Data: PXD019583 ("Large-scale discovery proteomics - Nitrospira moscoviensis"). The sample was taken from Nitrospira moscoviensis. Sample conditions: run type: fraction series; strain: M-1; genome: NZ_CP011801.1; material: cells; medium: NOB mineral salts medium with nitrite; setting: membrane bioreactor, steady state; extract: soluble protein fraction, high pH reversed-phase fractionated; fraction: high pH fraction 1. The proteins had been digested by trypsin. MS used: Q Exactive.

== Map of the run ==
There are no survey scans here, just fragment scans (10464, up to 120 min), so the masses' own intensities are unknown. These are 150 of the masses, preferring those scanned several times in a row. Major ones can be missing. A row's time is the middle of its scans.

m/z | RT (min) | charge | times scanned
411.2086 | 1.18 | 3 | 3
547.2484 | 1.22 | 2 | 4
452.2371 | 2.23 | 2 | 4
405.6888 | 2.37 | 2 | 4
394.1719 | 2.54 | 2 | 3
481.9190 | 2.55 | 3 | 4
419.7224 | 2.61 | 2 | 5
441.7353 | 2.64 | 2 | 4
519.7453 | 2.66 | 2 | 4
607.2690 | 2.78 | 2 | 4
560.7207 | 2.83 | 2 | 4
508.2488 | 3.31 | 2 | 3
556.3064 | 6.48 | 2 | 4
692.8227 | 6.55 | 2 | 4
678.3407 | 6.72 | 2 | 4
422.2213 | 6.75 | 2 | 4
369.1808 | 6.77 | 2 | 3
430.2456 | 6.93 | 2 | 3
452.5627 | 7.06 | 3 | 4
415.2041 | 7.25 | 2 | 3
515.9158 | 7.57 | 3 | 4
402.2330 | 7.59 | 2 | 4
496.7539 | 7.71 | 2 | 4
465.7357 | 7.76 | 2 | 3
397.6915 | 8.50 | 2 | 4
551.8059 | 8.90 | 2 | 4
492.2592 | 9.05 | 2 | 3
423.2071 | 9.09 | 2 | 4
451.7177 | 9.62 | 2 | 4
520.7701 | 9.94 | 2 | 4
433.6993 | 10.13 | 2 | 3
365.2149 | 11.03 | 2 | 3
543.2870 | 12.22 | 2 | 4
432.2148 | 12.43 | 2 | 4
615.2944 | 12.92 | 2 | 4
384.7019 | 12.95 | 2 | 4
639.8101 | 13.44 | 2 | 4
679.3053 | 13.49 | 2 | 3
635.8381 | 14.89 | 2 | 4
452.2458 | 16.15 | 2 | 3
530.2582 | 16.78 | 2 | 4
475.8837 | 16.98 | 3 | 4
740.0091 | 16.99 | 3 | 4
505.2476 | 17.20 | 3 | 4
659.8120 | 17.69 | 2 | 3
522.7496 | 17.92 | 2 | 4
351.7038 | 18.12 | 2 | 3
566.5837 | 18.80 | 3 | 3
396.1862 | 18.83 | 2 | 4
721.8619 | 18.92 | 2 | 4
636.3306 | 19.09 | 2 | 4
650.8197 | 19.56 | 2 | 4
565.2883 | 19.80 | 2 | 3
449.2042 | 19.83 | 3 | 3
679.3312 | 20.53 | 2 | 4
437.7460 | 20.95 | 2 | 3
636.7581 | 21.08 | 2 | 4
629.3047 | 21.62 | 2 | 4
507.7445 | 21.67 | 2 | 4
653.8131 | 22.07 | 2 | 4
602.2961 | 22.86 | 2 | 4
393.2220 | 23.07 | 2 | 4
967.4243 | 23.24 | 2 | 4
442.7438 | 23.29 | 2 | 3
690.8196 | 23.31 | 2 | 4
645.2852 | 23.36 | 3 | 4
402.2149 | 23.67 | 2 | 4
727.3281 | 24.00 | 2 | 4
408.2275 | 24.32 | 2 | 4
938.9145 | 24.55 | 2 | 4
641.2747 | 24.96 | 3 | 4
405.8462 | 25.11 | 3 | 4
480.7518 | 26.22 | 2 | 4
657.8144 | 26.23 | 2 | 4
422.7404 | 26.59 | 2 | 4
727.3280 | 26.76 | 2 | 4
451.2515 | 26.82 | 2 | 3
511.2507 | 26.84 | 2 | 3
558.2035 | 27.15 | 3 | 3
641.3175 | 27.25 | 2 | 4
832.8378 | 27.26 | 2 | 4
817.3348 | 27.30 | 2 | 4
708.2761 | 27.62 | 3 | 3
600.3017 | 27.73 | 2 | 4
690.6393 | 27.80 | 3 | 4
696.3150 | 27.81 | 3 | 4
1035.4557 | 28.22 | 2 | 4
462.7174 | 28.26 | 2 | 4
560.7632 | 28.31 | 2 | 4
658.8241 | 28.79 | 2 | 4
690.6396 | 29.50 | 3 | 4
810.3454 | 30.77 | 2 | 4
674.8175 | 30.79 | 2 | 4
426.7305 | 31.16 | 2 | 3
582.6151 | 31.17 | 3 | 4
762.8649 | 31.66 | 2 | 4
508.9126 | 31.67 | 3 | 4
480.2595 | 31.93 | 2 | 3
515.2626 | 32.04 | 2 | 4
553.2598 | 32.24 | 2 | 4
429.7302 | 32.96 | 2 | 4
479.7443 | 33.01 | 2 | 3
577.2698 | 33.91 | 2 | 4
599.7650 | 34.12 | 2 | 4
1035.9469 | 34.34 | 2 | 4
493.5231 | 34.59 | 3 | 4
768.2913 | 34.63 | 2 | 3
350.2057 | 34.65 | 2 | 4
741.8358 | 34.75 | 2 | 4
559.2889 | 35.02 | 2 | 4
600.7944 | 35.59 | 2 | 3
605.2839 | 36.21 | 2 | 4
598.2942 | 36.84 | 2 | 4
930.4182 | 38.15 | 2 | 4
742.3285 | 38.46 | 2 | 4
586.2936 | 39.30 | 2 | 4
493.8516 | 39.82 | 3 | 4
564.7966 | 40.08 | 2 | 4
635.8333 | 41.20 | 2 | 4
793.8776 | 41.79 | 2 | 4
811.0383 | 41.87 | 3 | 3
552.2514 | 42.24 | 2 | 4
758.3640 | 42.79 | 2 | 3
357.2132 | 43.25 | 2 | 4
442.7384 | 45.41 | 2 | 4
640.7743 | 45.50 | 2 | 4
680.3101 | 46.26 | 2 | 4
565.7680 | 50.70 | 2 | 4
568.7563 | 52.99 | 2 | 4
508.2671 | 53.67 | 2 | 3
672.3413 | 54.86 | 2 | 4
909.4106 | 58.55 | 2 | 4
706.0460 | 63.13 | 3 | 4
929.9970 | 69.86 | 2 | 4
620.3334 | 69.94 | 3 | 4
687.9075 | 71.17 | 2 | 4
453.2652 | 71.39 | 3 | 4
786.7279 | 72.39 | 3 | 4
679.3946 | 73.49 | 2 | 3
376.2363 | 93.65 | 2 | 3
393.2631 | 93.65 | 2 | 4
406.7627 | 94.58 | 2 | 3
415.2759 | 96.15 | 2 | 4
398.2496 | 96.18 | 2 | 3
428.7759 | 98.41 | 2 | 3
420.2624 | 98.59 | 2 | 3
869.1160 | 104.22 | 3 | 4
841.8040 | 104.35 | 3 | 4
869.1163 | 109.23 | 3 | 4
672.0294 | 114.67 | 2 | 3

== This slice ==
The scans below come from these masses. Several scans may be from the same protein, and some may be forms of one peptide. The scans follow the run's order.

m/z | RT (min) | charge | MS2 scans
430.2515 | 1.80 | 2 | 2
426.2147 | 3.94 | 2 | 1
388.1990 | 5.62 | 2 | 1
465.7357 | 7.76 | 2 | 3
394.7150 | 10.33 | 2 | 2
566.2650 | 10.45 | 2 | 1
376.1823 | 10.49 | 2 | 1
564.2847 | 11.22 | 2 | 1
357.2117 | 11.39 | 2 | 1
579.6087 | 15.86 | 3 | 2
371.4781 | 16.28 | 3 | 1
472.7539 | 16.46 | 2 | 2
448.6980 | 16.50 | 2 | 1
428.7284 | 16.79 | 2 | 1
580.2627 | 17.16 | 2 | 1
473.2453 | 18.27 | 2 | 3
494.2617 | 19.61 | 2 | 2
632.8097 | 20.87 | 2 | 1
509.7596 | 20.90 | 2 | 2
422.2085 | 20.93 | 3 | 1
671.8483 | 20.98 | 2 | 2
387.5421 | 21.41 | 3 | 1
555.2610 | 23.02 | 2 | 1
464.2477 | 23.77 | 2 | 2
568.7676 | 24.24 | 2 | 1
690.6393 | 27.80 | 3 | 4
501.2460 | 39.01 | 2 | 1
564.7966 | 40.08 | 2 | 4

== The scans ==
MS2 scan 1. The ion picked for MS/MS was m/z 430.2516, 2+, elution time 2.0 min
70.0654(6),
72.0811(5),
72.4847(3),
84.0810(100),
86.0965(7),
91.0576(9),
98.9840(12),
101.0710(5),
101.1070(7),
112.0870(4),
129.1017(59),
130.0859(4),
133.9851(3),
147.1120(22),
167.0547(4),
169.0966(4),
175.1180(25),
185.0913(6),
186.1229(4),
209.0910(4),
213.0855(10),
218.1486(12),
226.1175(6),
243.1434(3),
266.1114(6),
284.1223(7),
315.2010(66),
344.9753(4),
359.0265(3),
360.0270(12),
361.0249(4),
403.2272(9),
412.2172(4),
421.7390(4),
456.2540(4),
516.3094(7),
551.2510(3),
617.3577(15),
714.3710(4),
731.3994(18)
Shortlist: {"KNTIVER": "99%"}
Source protein: Peptidase U62 (pmbA, A0A0K2GA68)
Annotated peaks: {"175.1180": "y1", "403.2272": "y3", "516.3094": "y4", "617.3577": "y5", "731.3994": "y6", "243.1434": "b2", "714.3710": "y6-NH3", "226.1175": "b2-NH3", "101.1070": "a1", "421.7390": "precursor-NH3++", "72.0811": "Imm-V", "84.0810": "Imm-K-NH3", "86.0965": "Imm-L/I", "112.0870": "Imm-R-NH3"}

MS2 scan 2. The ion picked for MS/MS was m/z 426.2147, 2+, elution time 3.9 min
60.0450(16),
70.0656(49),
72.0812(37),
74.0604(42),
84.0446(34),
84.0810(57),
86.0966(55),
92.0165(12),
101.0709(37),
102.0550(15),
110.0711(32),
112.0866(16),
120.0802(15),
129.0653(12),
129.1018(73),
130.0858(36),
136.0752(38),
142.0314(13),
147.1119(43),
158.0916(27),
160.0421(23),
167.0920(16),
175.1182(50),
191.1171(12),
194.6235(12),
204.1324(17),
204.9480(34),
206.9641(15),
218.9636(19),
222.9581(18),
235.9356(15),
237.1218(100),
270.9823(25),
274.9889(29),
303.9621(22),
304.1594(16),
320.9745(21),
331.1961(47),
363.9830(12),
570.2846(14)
Shortlist: none found

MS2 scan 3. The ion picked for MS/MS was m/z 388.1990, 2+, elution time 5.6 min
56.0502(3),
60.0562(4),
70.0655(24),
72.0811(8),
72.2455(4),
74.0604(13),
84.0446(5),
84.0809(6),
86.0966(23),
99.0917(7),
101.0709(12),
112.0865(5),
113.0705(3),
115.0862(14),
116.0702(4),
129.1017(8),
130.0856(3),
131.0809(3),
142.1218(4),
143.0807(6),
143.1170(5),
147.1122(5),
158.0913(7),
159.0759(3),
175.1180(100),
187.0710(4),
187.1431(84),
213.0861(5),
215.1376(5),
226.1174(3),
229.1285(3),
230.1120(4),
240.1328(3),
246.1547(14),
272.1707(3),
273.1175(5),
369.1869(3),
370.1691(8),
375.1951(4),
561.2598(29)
Shortlist: {"TIGEEAR": "90%"}
Source protein: Dihydroxy-acid dehydratase (ilvD, A0A0K2GGT9)
Annotated peaks: {"175.1180": "y1", "246.1547": "y2", "375.1951": "y3", "561.2598": "y5", "215.1376": "b2", "158.0913": "y1-NH3", "229.1285": "y2-NH3", "74.0604": "a1", "187.1431": "a2", "159.0759": "internal-GE-CO", "187.0710": "internal-GE", "84.0446": "Imm-E-H2O", "86.0966": "Imm-L/I", "112.0865": "Imm-R-NH3"}

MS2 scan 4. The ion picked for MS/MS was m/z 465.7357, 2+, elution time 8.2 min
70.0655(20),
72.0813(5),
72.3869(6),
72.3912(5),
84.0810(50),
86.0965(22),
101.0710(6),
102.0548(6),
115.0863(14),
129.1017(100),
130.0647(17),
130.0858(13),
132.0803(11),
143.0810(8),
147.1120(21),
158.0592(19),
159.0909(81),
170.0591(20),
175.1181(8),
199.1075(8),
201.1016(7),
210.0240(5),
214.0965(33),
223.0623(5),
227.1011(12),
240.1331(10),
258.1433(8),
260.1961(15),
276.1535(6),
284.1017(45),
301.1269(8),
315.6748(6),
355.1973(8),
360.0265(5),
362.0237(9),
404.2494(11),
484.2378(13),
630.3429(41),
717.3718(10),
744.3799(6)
Shortlist: {"WNPEKEK": "99%"}
Source protein: Nitrate ABC transporter, integral membrane subunit (Modular protein) (nrtB, A0A0K2G9T2)
Annotated peaks: {"147.1120": "y1", "276.1535": "y2", "404.2494": "y3", "630.3429": "y5", "315.6748": "y5++", "744.3799": "y6", "301.1269": "b2", "129.1017": "y1-H2O", "130.0858": "y1-NH3", "258.1433": "y2-H2O", "284.1017": "b2-NH3", "355.1973": "internal-PEK", "484.2378": "internal-PEKE", "70.0655": "Imm-P", "84.0810": "Imm-K-NH3", "102.0548": "Imm-E", "159.0909": "Imm-W"}

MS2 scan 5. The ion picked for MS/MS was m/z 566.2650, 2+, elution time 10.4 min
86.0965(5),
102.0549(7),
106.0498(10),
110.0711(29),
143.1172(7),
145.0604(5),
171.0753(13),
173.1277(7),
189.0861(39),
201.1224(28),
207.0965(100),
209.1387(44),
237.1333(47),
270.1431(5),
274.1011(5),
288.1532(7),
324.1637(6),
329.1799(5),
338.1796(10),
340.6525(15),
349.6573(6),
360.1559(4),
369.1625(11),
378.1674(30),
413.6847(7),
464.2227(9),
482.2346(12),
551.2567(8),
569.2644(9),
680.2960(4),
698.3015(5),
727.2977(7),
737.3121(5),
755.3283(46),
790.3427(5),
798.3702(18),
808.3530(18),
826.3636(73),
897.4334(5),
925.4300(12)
Shortlist: {"HVSSASEGAVTS": "99%"}
Source protein: Dihydroxy-acid dehydratase (ilvD, A0A0K2GGT9)
Annotated peaks: {"106.0498": "y1", "207.0965": "y2", "237.1333": "b2", "324.1637": "b3", "482.2346": "b5", "569.2644": "b6", "698.3015": "b7", "349.6573": "b7++", "755.3283": "b8", "378.1674": "b8++", "826.3636": "b9", "413.6847": "b9++", "925.4300": "b10", "189.0861": "y2-H2O", "288.1532": "y3-H2O", "464.2227": "b5-H2O", "551.2567": "b6-H2O", "680.2960": "b7-H2O", "340.6525": "b7-H2O++", "737.3121": "b8-H2O", "369.1625": "b8-H2O++", "209.1387": "a2", "798.3702": "a9", "897.4334": "a10", "173.1277": "internal-VT-CO", "201.1224": "internal-VT", "274.1011": "internal-SEG", "329.1799": "internal-GAVT", "102.0549": "Imm-E", "110.0711": "Imm-H"}

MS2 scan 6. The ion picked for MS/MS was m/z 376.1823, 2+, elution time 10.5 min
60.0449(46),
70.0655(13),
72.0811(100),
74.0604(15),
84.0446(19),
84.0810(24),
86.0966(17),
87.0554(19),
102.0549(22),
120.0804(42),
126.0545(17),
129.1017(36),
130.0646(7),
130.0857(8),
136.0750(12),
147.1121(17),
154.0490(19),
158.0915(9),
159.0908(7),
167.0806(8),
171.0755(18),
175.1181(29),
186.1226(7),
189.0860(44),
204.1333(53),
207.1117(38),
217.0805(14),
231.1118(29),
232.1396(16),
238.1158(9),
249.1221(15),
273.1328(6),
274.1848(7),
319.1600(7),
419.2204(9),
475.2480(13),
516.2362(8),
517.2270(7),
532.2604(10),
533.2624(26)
Shortlist: {"EFVGDGK": "80%"}
Source protein: Large ribosomal subunit protein bL19 (rplS, A0A0K2GG95), if the peptide is right
Annotated peaks: {"147.1121": "y1", "204.1333": "y2", "319.1600": "y3", "475.2480": "y5", "129.1017": "y1-H2O", "130.0857": "y1-NH3", "186.1226": "y2-H2O", "102.0549": "a1", "249.1221": "a2", "72.0811": "Imm-V", "84.0446": "Imm-E-H2O", "84.0810": "Imm-K-NH3", "120.0804": "Imm-F"}

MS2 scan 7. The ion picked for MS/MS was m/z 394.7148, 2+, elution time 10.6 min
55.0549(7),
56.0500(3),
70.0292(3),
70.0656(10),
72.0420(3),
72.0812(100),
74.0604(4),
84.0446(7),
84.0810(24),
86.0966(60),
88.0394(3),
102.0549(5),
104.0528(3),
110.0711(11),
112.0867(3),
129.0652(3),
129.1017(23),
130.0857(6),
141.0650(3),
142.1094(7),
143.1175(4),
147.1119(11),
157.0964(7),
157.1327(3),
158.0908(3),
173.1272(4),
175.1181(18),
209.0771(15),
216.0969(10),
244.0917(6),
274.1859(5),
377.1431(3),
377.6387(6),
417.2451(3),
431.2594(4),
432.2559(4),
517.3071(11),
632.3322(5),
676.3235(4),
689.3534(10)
Shortlist: {"VGDGATIR": "95%"}
Source protein: HEAT repeat domain-containing protein (NITMOv2_4495, A0A0K2GJ17)
Annotated peaks: {"175.1181": "y1", "517.3071": "y5", "632.3322": "y6", "689.3534": "y7", "157.0964": "b2", "158.0908": "y1-NH3", "129.1017": "a2", "129.0652": "internal-GA", "244.0917": "internal-DGA", "72.0812": "Imm-V", "74.0604": "Imm-T", "86.0966": "Imm-L/I", "88.0394": "Imm-D", "112.0867": "Imm-R-NH3"}

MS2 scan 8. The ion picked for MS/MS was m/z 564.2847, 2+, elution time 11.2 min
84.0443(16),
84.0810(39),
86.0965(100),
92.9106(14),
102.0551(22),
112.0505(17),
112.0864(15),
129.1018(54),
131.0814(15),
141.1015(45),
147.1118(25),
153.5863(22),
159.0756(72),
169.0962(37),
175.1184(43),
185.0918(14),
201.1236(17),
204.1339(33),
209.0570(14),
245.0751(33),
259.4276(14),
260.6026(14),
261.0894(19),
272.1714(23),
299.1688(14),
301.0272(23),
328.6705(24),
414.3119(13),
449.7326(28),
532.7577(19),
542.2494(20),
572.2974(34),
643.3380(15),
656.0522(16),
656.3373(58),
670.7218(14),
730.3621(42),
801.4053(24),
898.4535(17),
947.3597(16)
Shortlist: {"SAAPASAPAEAGK": "99%"}
Source protein: Putative Cytochrome c (NITMOv2_0731, A0A0K2G980)
Annotated peaks: {"147.1118": "y1", "204.1339": "y2", "572.2974": "y6", "643.3380": "y7", "730.3621": "y8", "801.4053": "y9", "898.4535": "y10", "449.7326": "y10++", "159.0756": "b2", "129.1018": "y1-H2O", "131.0814": "a2", "84.0443": "Imm-E-H2O", "84.0810": "Imm-K-NH3", "102.0551": "Imm-E"}

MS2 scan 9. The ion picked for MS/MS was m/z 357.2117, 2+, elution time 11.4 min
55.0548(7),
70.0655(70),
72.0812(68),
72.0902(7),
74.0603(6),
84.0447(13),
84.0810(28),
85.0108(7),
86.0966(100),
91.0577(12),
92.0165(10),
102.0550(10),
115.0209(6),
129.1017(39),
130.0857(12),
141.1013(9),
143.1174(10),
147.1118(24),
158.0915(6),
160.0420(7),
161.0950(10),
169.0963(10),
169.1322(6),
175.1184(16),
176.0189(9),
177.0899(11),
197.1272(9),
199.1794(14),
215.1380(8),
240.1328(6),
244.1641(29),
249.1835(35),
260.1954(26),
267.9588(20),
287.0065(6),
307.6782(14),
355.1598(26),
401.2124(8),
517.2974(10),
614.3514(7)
Shortlist: {"VPAADLK": "85%"}
Source protein: Putative ATPase, AAA family (NITMOv2_0800, A0A0K2G8G9)
Annotated peaks: {"147.1118": "y1", "260.1954": "y2", "517.2974": "y5", "614.3514": "y6", "307.6782": "y6++", "197.1272": "b2", "129.1017": "y1-H2O", "130.0857": "y1-NH3", "169.1322": "a2", "141.1013": "internal-PA-CO", "169.0963": "internal-PA", "240.1328": "internal-PAA", "355.1598": "internal-PAAD", "70.0655": "Imm-P", "72.0812": "Imm-V", "84.0810": "Imm-K-NH3", "86.0966": "Imm-L/I"}

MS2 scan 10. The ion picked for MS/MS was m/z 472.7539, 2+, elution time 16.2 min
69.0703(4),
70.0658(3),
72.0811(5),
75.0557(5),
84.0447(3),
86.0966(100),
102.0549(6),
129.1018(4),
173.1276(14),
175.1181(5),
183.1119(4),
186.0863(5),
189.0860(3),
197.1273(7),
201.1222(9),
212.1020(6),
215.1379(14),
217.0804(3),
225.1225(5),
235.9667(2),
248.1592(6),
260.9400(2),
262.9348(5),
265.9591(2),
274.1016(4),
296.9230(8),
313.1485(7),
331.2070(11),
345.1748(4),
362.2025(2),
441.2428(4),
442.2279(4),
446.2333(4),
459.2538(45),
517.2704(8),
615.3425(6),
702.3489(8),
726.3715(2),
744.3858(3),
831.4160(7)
Shortlist: {"ISEGVPNTK": "99%"}
Source protein: Putative Cytochrome c (NITMOv2_0731, A0A0K2G980)
Annotated peaks: {"248.1592": "y2", "362.2025": "y3", "459.2538": "y4", "615.3425": "y6", "744.3858": "y7", "831.4160": "y8", "201.1222": "b2", "129.1018": "y1-H2O", "345.1748": "y3-NH3", "441.2428": "y4-H2O", "442.2279": "y4-NH3", "726.3715": "y7-H2O", "183.1119": "b2-H2O", "173.1276": "a2", "189.0860": "internal-SE-CO", "197.1273": "internal-VP", "212.1020": "internal-PN", "217.0804": "internal-SE", "274.1016": "internal-SEG", "313.1485": "internal-PNT", "70.0658": "Imm-P", "72.0811": "Imm-V", "84.0447": "Imm-E-H2O", "86.0966": "Imm-L/I", "102.0549": "Imm-E"}

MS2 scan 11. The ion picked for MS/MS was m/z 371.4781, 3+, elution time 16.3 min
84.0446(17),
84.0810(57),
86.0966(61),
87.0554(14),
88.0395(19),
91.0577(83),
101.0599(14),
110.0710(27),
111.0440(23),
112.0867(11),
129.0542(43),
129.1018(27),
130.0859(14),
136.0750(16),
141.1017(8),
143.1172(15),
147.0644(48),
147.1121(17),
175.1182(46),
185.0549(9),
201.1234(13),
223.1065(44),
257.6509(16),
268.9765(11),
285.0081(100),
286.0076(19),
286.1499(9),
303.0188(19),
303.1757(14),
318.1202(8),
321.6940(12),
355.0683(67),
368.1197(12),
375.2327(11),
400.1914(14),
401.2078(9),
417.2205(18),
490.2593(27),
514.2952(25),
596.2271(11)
Shortlist: no reliable match

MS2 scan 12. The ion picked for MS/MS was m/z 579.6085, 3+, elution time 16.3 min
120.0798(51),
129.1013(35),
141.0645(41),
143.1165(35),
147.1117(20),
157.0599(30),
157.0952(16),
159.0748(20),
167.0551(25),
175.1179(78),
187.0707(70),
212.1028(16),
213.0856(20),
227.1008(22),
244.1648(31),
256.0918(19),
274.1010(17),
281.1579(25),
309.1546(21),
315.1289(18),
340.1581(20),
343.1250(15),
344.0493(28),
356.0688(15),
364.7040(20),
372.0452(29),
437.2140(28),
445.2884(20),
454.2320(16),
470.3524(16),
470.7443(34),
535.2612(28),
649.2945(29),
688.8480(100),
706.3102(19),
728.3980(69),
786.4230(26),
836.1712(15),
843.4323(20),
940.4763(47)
Shortlist: {"ADSSPPNQPN(+0.98)GPEAAKR": "99%"}
Source protein: Putative ATPase, AAA family (NITMOv2_0800, A0A0K2G8G9)
Annotated peaks: {"175.1179": "y1", "445.2884": "y4", "728.3980": "y7", "364.7040": "y7++", "843.4323": "y8", "940.4763": "y9", "470.7443": "y9++", "688.8480": "y13++", "187.0707": "b2", "274.1010": "b3", "256.0918": "b3-H2O", "343.1250": "b4-H2O", "159.0748": "a2", "212.1028": "internal-PN", "213.0856": "internal-PN(+0.98)", "227.1008": "internal-PE", "309.1546": "internal-PPN", "340.1581": "internal-PNQ", "437.2140": "internal-PPNQ", "649.2945": "internal-PPNQPN(+0.98)"}

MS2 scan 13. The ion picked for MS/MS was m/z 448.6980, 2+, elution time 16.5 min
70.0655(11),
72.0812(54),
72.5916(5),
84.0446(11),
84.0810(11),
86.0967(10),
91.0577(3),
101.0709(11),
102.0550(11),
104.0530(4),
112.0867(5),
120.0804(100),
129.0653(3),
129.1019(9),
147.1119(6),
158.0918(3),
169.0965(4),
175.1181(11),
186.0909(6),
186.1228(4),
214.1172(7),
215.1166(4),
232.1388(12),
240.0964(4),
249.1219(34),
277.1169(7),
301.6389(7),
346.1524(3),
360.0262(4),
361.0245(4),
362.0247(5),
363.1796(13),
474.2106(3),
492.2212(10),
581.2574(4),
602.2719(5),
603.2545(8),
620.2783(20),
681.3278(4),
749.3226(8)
Shortlist: {"FEQEMGR": "99%"}
Source protein: Putative ATPase, AAA family (NITMOv2_0800, A0A0K2G8G9)
Annotated peaks: {"175.1181": "y1", "232.1388": "y2", "363.1796": "y3", "492.2212": "y4", "620.2783": "y5", "749.3226": "y6", "277.1169": "b2", "158.0918": "y1-NH3", "346.1524": "y3-NH3", "474.2106": "y4-H2O", "602.2719": "y5-H2O", "603.2545": "y5-NH3", "301.6389": "y5-H2O++", "249.1219": "a2", "84.0446": "Imm-E-H2O", "101.0709": "Imm-Q", "102.0550": "Imm-E", "104.0530": "Imm-M", "112.0867": "Imm-R-NH3", "120.0804": "Imm-F"}

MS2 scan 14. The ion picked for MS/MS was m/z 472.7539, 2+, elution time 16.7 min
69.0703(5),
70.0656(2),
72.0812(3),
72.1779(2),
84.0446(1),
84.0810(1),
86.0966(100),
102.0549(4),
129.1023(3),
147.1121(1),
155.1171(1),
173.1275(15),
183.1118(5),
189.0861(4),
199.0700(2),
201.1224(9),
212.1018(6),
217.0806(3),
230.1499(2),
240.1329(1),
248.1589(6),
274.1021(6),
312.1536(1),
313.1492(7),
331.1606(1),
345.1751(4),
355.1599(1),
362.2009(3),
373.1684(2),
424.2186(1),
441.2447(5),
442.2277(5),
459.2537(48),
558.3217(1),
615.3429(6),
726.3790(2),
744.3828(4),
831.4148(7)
Same precursor as scan 10 and at about the same time. Recurring here: that scan's b2, y2, y3, y4, y6, y7 and y8.
Shortlist: {"ISEGVPNTK": "99%"}
Source protein: Putative Cytochrome c (NITMOv2_0731, A0A0K2G980)
Annotated peaks: {"147.1121": "y1", "248.1589": "y2", "362.2009": "y3", "459.2537": "y4", "558.3217": "y5", "615.3429": "y6", "744.3828": "y7", "831.4148": "y8", "201.1224": "b2", "129.1023": "y1-H2O", "230.1499": "y2-H2O", "345.1751": "y3-NH3", "441.2447": "y4-H2O", "442.2277": "y4-NH3", "726.3790": "y7-H2O", "183.1118": "b2-H2O", "312.1536": "b3-H2O", "173.1275": "a2", "189.0861": "internal-SE-CO", "199.0700": "internal-SE-H2O", "212.1018": "internal-PN", "217.0806": "internal-SE", "274.1021": "internal-SEG", "313.1492": "internal-PNT", "373.1684": "internal-SEGV", "70.0656": "Imm-P", "72.0812": "Imm-V", "84.0446": "Imm-E-H2O", "84.0810": "Imm-K-NH3", "86.0966": "Imm-L/I", "102.0549": "Imm-E"}

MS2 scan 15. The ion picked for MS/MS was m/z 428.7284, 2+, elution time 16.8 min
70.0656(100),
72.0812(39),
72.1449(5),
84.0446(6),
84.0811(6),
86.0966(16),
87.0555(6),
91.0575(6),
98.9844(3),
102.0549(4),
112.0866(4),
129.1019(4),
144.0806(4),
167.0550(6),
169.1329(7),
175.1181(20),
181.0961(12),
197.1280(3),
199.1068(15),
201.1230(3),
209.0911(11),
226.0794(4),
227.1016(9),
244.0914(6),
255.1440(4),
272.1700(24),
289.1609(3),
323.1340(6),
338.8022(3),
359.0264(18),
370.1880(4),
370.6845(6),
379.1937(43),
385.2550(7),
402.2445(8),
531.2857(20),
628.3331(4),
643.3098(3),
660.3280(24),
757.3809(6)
Shortlist: {"VPEELNR": "99%"}
Source protein: UDP-N-acetylglucosamine 2-epimerase (NITMOv2_3487, A0A0K2GG94)
Annotated peaks: {"175.1181": "y1", "289.1609": "y2", "402.2445": "y3", "531.2857": "y4", "660.3280": "y5", "757.3809": "y6", "379.1937": "y6++", "197.1280": "b2", "370.1880": "y6-H2O++", "370.6845": "y6-NH3++", "169.1329": "a2", "199.1068": "internal-PE-CO", "209.0911": "internal-PE-H2O", "227.1016": "internal-PE", "70.0656": "Imm-P", "72.0812": "Imm-V", "84.0446": "Imm-E-H2O", "86.0966": "Imm-L/I", "87.0555": "Imm-N", "102.0549": "Imm-E", "112.0866": "Imm-R-NH3"}

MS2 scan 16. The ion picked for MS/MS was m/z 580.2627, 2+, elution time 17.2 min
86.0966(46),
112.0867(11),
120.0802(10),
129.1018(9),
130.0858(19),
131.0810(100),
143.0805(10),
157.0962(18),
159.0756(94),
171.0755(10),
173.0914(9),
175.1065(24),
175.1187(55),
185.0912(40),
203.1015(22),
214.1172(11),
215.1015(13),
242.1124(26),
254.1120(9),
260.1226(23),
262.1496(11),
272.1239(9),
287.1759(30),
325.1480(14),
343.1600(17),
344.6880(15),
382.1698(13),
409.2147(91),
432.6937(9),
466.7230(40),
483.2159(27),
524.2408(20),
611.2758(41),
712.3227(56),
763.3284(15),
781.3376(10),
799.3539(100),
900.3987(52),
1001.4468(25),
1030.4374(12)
Shortlist: {"SATTSTSDFSR": "99%"}
Source protein: Peptidase U62 (pmbA, A0A0K2GA68)
Annotated peaks: {"175.1187": "y1", "262.1496": "y2", "409.2147": "y3", "524.2408": "y4", "611.2758": "y5", "712.3227": "y6", "799.3539": "y7", "900.3987": "y8", "1001.4468": "y9", "159.0756": "b2", "260.1226": "b3", "781.3376": "y7-H2O", "242.1124": "b3-H2O", "343.1600": "b4-H2O", "131.0810": "a2", "173.0914": "internal-AT", "175.1065": "internal-TT-CO", "185.0912": "internal-TT-H2O", "203.1015": "internal-TT", "112.0867": "Imm-R-NH3", "120.0802": "Imm-F"}

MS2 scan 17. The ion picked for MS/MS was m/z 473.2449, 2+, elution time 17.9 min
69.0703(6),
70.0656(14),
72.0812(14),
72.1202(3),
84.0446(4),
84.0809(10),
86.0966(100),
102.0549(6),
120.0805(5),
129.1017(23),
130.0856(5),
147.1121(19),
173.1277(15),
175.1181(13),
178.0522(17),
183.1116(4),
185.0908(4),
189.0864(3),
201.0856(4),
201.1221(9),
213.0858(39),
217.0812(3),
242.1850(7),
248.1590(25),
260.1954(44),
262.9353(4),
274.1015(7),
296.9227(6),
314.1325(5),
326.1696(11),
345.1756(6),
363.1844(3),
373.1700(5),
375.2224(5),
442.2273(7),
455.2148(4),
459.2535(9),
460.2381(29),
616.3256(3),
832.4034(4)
Against scan 10, this peptide measures about 0.98 Da heavier. Shared peaks include scan 10's b2 and y2. Moved by the same mass: scan 10's y3 to 363.1844, y4 to 460.2381, y6 to 616.3256, y8 to 832.4034.
Shortlist: {"ISEGVPN(+0.98)TK": "99%"}
Source protein: Putative Cytochrome c (NITMOv2_0731, A0A0K2G980)
Annotated peaks: {"147.1121": "y1", "248.1590": "y2", "363.1844": "y3", "460.2381": "y4", "616.3256": "y6", "832.4034": "y8", "201.1221": "b2", "129.1017": "y1-H2O", "130.0856": "y1-NH3", "345.1756": "y3-H2O", "442.2273": "y4-H2O", "183.1116": "b2-H2O", "173.1277": "a2", "185.0908": "internal-PN(+0.98)-CO", "189.0864": "internal-SE-CO", "213.0858": "internal-PN(+0.98)", "217.0812": "internal-SE", "274.1015": "internal-SEG", "314.1325": "internal-PN(+0.98)T", "373.1700": "internal-SEGV", "70.0656": "Imm-P", "72.0812": "Imm-V", "84.0446": "Imm-E-H2O", "84.0809": "Imm-K-NH3", "86.0966": "Imm-L/I", "102.0549": "Imm-E"}

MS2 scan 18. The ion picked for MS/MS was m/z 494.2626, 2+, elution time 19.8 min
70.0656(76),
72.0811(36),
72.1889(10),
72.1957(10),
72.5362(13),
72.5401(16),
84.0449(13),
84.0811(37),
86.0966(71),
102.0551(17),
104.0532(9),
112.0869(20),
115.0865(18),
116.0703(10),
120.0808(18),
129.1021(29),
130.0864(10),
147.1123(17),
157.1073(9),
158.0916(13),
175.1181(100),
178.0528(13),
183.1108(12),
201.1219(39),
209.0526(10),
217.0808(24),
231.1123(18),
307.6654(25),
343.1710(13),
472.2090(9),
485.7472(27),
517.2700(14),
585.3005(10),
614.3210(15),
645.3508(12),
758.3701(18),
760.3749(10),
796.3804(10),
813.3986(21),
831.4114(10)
Shortlist: {"RADELLDR": "99%"}
Source protein: lipopolysaccharide heptosyltransferase II (NITMOv2_3518, A0A0K2GG35)
Annotated peaks: {"175.1181": "y1", "645.3508": "y5", "760.3749": "y6", "831.4114": "y7", "343.1710": "b3", "472.2090": "b4", "585.3005": "b5", "813.3986": "b7", "157.1073": "y1-H2O", "158.0916": "y1-NH3", "796.3804": "b7-NH3", "485.7472": "precursor-NH3++", "84.0449": "Imm-E-H2O", "86.0966": "Imm-L/I", "102.0551": "Imm-E", "112.0869": "Imm-R-NH3"}

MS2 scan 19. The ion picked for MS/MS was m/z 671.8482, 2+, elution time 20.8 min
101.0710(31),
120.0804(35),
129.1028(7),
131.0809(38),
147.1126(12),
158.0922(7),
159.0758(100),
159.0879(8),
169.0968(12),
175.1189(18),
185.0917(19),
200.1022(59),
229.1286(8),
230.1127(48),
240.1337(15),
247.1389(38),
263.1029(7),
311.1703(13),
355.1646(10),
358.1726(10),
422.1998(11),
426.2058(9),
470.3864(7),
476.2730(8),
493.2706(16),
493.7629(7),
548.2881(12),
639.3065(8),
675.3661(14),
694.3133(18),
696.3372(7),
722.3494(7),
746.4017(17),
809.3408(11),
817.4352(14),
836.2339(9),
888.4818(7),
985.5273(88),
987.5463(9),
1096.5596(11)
Shortlist: {"SAAQPAAAAQETVK": "99%"}
Source protein: Large ribosomal subunit protein bL19 (rplS, A0A0K2GG95)
Annotated peaks: {"147.1126": "y1", "476.2730": "y4", "675.3661": "y6", "746.4017": "y7", "817.4352": "y8", "888.4818": "y9", "985.5273": "y10", "493.2706": "y10++", "159.0758": "b2", "230.1127": "b3", "358.1726": "b4", "129.1028": "y1-H2O", "1096.5596": "y11-NH3", "548.2881": "y11-H2O++", "722.3494": "b9-NH3", "131.0809": "a2", "169.0968": "internal-PA", "200.1022": "internal-AQ", "240.1337": "internal-PAA", "311.1703": "internal-PAAA", "101.0710": "Imm-Q"}

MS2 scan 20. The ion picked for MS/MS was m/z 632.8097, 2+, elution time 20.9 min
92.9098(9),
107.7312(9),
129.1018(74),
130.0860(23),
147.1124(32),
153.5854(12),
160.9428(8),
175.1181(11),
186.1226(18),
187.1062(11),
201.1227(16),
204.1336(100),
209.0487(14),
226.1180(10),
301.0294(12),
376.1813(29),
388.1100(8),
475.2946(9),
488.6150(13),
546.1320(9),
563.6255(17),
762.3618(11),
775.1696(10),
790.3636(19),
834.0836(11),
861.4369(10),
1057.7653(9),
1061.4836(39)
Shortlist: {"VEEREFVGDGK": "90%"}
Source protein: Large ribosomal subunit protein bL19 (rplS, A0A0K2GG95)
Annotated peaks: {"147.1124": "y1", "204.1336": "y2", "376.1813": "y4", "790.3636": "b6", "1061.4836": "b9", "129.1018": "y1-H2O", "130.0860": "y1-NH3", "186.1226": "y2-H2O", "187.1062": "y2-NH3", "201.1227": "a2"}

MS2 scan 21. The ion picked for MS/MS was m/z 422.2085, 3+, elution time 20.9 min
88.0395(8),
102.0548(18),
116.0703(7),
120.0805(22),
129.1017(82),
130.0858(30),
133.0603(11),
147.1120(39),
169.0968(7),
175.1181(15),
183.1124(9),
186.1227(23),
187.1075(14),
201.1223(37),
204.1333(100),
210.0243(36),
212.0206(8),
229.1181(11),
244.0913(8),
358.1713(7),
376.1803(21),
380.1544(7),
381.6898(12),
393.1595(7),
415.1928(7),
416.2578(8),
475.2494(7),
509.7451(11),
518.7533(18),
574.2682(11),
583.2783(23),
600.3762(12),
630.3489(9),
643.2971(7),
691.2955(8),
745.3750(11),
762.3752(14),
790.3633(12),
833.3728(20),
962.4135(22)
Same neutral mass as scan 20, at another charge and at about the same time. The peaks in common include scan 20's b6, y1, y2 and y4.
Shortlist: {"VEEREFVGDGK": "99%"}
Source protein: Large ribosomal subunit protein bL19 (rplS, A0A0K2GG95)
Annotated peaks: {"147.1120": "y1", "204.1333": "y2", "376.1803": "y4", "475.2494": "y5", "518.7533": "y9++", "583.2783": "y10++", "229.1181": "b2", "643.2971": "b5", "790.3633": "b6", "129.1017": "y1-H2O", "130.0858": "y1-NH3", "186.1227": "y2-H2O", "187.1075": "y2-NH3", "358.1713": "y4-H2O", "509.7451": "y9-H2O++", "574.2682": "y10-H2O++", "201.1223": "a2", "762.3752": "a6", "415.1928": "internal-EER", "88.0395": "Imm-D", "102.0548": "Imm-E", "120.0805": "Imm-F"}

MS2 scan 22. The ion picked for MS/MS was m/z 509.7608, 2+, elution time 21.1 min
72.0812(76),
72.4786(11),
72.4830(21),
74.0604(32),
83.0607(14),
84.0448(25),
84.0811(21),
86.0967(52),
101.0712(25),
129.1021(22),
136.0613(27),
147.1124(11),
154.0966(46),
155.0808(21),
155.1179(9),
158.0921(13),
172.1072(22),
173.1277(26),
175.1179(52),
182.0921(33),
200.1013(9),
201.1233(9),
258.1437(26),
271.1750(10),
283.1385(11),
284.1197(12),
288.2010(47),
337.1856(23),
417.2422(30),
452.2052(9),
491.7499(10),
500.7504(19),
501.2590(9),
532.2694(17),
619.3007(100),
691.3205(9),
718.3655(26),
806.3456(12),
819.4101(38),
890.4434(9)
Shortlist: {"QATVSDEIR": "99%"}
Source protein: Ribbon-helix-helix protein CopG domain-containing protein (NITMOv2_1933, A0A0K2GCN0)
Annotated peaks: {"175.1179": "y1", "288.2010": "y2", "417.2422": "y3", "532.2694": "y4", "619.3007": "y5", "718.3655": "y6", "819.4101": "y7", "890.4434": "y8", "200.1013": "b2", "158.0921": "y1-NH3", "271.1750": "y2-NH3", "182.0921": "b2-H2O", "283.1385": "b3-H2O", "284.1197": "b3-NH3", "101.0712": "a1", "172.1072": "a2", "500.7504": "precursor-H2O++", "173.1277": "internal-TV-CO", "201.1233": "internal-TV", "72.0812": "Imm-V", "74.0604": "Imm-T", "84.0448": "Imm-E-H2O", "86.0967": "Imm-L/I"}

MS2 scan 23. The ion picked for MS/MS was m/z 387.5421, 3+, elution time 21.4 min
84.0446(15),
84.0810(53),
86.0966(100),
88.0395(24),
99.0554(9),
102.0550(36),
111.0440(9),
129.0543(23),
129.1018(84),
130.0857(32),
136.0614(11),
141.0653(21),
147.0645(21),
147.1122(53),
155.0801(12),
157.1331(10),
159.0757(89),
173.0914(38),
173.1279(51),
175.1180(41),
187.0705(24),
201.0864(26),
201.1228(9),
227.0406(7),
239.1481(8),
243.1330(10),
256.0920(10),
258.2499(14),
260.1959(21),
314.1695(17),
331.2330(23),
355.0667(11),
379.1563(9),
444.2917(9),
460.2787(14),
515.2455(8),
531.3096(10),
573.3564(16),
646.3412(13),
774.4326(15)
Shortlist: {"DATVKDAEAIK": "99%"}
Source protein: Sulfurtransferase (NITMOv2_3597, A0A0K2GGM9)
Annotated peaks: {"147.1122": "y1", "260.1959": "y2", "331.2330": "y3", "460.2787": "y4", "531.3096": "y5", "646.3412": "y6", "774.4326": "y7", "187.0705": "b2", "129.1018": "y1-H2O", "130.0857": "y1-NH3", "88.0395": "a1", "159.0757": "a2", "155.0801": "internal-AT-H2O", "173.0914": "internal-AT", "173.1279": "internal-TV-CO", "201.0864": "internal-AE", "201.1228": "internal-TV", "314.1695": "internal-EAI", "84.0446": "Imm-E-H2O", "84.0810": "Imm-K-NH3", "86.0966": "Imm-L/I", "102.0550": "Imm-E"}

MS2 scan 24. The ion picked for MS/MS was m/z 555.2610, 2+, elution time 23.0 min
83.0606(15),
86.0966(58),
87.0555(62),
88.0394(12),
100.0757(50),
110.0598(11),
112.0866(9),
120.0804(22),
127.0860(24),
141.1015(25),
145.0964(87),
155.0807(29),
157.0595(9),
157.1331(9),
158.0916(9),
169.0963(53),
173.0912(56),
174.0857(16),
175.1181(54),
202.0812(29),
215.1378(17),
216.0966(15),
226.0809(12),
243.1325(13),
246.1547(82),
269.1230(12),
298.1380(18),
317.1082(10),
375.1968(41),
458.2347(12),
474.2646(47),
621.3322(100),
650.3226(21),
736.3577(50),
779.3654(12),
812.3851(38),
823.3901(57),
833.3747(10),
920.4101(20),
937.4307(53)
Shortlist: {"ATNSDFVEAR": "99%"}
Source protein: Putative Universal stress protein (NITMOv2_2991, A0A0K2GEL7)
Annotated peaks: {"175.1181": "y1", "246.1547": "y2", "375.1968": "y3", "474.2646": "y4", "621.3322": "y5", "736.3577": "y6", "823.3901": "y7", "937.4307": "y8", "173.0912": "b2", "158.0916": "y1-NH3", "920.4101": "y8-NH3", "155.0807": "b2-H2O", "269.1230": "b3-H2O", "145.0964": "a2", "174.0857": "internal-NS-CO", "202.0812": "internal-NS", "216.0966": "internal-TN", "317.1082": "internal-NSD", "87.0555": "Imm-N", "88.0394": "Imm-D", "112.0866": "Imm-R-NH3", "120.0804": "Imm-F"}

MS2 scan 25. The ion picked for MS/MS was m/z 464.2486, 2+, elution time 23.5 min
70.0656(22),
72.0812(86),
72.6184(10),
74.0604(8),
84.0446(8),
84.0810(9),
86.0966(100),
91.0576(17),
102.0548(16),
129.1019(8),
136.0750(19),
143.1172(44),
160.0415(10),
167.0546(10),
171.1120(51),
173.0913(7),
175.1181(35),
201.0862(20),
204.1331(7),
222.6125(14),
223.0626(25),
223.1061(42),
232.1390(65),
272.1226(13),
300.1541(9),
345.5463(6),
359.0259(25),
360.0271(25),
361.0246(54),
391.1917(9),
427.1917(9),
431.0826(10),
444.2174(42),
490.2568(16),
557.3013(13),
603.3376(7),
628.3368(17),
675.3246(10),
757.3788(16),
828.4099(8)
Shortlist: {"VAEALPDGR": "99%"}
Source protein: Putative ATPase, AAA family (NITMOv2_0800, A0A0K2G8G9)
Annotated peaks: {"175.1181": "y1", "232.1390": "y2", "444.2174": "y4", "222.6125": "y4++", "557.3013": "y5", "628.3368": "y6", "757.3788": "y7", "828.4099": "y8", "171.1120": "b2", "300.1541": "b3", "427.1917": "y4-NH3", "143.1172": "a2", "173.0913": "internal-AE-CO", "201.0862": "internal-AE", "272.1226": "internal-AEA", "70.0656": "Imm-P", "72.0812": "Imm-V", "84.0446": "Imm-E-H2O", "86.0966": "Imm-L/I", "102.0548": "Imm-E"}

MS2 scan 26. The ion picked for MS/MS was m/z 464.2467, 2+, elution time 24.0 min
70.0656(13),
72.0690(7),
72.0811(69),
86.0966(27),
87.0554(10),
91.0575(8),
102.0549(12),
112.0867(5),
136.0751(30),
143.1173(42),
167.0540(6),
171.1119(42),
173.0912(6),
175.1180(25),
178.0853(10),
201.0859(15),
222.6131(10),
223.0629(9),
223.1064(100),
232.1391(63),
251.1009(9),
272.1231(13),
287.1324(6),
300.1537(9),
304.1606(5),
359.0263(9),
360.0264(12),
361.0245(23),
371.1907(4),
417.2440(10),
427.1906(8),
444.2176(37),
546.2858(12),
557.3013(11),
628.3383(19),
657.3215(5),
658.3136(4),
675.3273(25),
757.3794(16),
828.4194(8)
The same precursor as scan 25 and at about the same time. Recurring here: scan 25's y1, y2, y4, y4++, y5, y6, y7 and y8.
Shortlist: {"VAEALPDGR": "99%"}
Source protein: Putative ATPase, AAA family (NITMOv2_0800, A0A0K2G8G9)
Annotated peaks: {"175.1180": "y1", "232.1391": "y2", "444.2176": "y4", "222.6131": "y4++", "557.3013": "y5", "628.3383": "y6", "757.3794": "y7", "828.4194": "y8", "171.1119": "b2", "300.1537": "b3", "371.1907": "b4", "427.1906": "y4-NH3", "143.1173": "a2", "173.0912": "internal-AE-CO", "201.0859": "internal-AE", "272.1231": "internal-AEA", "70.0656": "Imm-P", "72.0811": "Imm-V", "86.0966": "Imm-L/I", "102.0549": "Imm-E", "112.0867": "Imm-R-NH3"}

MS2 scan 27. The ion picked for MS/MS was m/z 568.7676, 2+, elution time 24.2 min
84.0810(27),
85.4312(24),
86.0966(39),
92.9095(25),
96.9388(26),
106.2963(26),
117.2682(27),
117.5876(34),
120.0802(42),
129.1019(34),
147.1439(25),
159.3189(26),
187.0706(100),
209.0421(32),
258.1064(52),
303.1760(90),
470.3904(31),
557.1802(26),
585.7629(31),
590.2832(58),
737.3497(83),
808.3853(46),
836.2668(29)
Shortlist: {"GEAAAFATDQR": "99%"}
Source protein: Peptidase U62 (pmbA, A0A0K2GA68)
Annotated peaks: {"303.1760": "y2", "590.2832": "y5", "737.3497": "y6", "808.3853": "y7", "187.0706": "b2", "258.1064": "b3", "120.0802": "Imm-F"}

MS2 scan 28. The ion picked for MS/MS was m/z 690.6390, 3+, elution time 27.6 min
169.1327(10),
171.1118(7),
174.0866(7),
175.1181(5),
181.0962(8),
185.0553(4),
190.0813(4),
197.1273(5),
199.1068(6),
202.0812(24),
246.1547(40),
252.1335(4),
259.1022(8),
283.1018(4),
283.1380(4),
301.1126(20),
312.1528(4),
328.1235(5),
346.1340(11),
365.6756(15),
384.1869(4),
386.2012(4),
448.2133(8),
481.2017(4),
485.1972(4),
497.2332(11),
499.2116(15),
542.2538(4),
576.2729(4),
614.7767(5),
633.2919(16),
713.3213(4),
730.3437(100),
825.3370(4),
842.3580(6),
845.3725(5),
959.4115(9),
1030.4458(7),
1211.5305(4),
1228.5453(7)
Shortlist: unidentified

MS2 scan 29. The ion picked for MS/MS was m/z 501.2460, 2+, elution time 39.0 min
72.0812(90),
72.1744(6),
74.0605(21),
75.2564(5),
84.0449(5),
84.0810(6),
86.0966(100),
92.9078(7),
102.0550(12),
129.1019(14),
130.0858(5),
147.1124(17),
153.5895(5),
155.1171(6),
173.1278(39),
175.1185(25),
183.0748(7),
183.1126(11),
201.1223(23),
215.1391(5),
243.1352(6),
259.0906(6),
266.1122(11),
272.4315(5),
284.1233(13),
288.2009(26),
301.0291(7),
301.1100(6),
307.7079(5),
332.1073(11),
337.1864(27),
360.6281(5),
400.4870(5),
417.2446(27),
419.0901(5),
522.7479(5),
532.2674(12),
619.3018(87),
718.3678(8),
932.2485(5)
Relative to scan 22, this peptide measures about 17.03 Da lighter. Recurring here: that scan's y1, y2, y3, y4, y5 and y6. Shifted by that mass: scan 22's b2 to 183.0748.
Shortlist: {"(-17.03)-QATVSDEIR": "99%"}
Source protein: Ribbon-helix-helix protein CopG domain-containing protein (NITMOv2_1933, A0A0K2GCN0)
Annotated peaks: {"175.1185": "y1", "288.2009": "y2", "417.2446": "y3", "532.2674": "y4", "619.3018": "y5", "718.3678": "y6", "183.0748": "b2", "284.1233": "b3", "266.1122": "b3-H2O", "84.0449": "a1", "173.1278": "internal-TV-CO", "183.1126": "internal-TV-H2O", "201.1223": "internal-TV", "332.1073": "internal-SDE", "72.0812": "Imm-V", "74.0605": "Imm-T", "86.0966": "Imm-L/I", "102.0550": "Imm-E"}

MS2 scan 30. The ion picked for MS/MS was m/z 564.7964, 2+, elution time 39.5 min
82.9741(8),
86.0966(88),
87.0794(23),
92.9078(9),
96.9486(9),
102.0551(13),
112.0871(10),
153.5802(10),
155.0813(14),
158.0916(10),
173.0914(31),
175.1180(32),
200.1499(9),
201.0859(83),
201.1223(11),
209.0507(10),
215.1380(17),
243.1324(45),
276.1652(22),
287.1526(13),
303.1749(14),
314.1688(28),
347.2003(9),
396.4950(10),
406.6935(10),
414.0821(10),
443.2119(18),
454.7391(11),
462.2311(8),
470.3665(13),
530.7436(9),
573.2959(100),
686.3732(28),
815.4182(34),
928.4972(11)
Shortlist: {"AEIEIPAETR": "99%"}
Source protein: Nitrate ABC transporter, integral membrane subunit (Modular protein) (nrtB, A0A0K2G9T2)
Annotated peaks: {"175.1180": "y1", "276.1652": "y2", "573.2959": "y5", "287.1526": "y5++", "686.3732": "y6", "815.4182": "y7", "928.4972": "y8", "201.0859": "b2", "314.1688": "b3", "443.2119": "b4", "158.0916": "y1-NH3", "173.0914": "a2", "215.1380": "internal-EI-CO", "243.1324": "internal-EI", "86.0966": "Imm-L/I", "102.0551": "Imm-E", "112.0871": "Imm-R-NH3"}

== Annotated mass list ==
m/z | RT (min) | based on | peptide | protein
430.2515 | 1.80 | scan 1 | KNTIVER | pmbA
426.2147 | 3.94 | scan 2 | unknown | -
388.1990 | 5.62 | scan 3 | TIGEEAR | ilvD
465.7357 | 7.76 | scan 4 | WNPEKEK | nrtB
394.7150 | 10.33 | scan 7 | VGDGATIR | HEAT repeat domain-containing protein (A0A0K2GJ17)
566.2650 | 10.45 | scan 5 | HVSSASEGAVTS | ilvD
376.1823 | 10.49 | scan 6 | EFVGDGK (uncertain) | rplS, if the peptide is right
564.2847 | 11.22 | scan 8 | SAAPASAPAEAGK | Putative Cytochrome c (A0A0K2G980)
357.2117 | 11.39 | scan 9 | VPAADLK | Putative ATPase, AAA family (A0A0K2G8G9)
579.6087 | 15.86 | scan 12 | ADSSPPNQPN(+0.98)GPEAAKR | Putative ATPase, AAA family (A0A0K2G8G9)
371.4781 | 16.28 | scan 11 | unknown | -
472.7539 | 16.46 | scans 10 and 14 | ISEGVPNTK | Putative Cytochrome c (A0A0K2G980)
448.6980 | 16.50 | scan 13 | FEQEMGR | Putative ATPase, AAA family (A0A0K2G8G9)
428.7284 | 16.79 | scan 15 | VPEELNR | UDP-N-acetylglucosamine 2-epimerase (A0A0K2GG94)
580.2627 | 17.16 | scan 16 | SATTSTSDFSR | pmbA
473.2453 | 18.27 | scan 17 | ISEGVPN(+0.98)TK | Putative Cytochrome c (A0A0K2G980)
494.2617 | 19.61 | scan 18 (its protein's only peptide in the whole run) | RADELLDR | lipopolysaccharide heptosyltransferase II (A0A0K2GG35) (rests on one peptide)
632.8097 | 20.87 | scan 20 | VEEREFVGDGK | rplS
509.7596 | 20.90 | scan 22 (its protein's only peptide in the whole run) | QATVSDEIR | Ribbon-helix-helix protein CopG domain-containing protein (A0A0K2GCN0) (rests on one peptide)
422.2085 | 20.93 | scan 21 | VEEREFVGDGK | rplS
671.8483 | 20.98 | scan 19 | SAAQPAAAAQETVK | rplS
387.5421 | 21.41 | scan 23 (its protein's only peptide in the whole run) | DATVKDAEAIK | Sulfurtransferase (A0A0K2GGM9) (rests on one peptide)
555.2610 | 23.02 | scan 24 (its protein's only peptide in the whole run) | ATNSDFVEAR | Putative Universal stress protein (A0A0K2GEL7) (rests on one peptide)
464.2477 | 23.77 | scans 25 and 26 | VAEALPDGR | Putative ATPase, AAA family (A0A0K2G8G9)
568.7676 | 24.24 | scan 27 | GEAAAFATDQR | pmbA
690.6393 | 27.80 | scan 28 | unknown | -
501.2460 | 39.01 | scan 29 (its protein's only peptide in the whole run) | (-17.03)-QATVSDEIR | Ribbon-helix-helix protein CopG domain-containing protein (A0A0K2GCN0) (rests on one peptide)
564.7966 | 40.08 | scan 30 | AEIEIPAETR | nrtB

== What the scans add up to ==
- Scans 1, 16 and 27: 3 peptides of Peptidase U62 (pmbA, A0A0K2GA68). These scans cover residues 76-86, 144-154 and 317-323 of its 461 residues.
- Scans 3 and 5: 2 peptides of Dihydroxy-acid dehydratase (ilvD, A0A0K2GGT9). These scans cover residues 350-356 and 546-557 of its 557 residues.
- Scans 4 and 30: 2 peptides of Nitrate ABC transporter, integral membrane subunit (Modular protein) (nrtB, A0A0K2G9T2). These scans cover residues 11-20 and 92-98 of its 325 residues.
- Scans 8, 10, 14 and 17: 2 peptides of Putative Cytochrome c (NITMOv2_0731, A0A0K2G980). These scans cover residues 113-121 and 170-182 of its 182 residues.
- Scans 9, 12, 13, 25 and 26: 4 peptides of Putative ATPase, AAA family (NITMOv2_0800, A0A0K2G8G9). These scans cover residues 7-23, 119-125, 153-161 and 164-170 of its 582 residues.
- Scans 19, 20 and 21: 2 peptides of Large ribosomal subunit protein bL19 (rplS, A0A0K2GG95). These scans cover residues 109-133 of its 134 residues. Scan 6 may belong here too.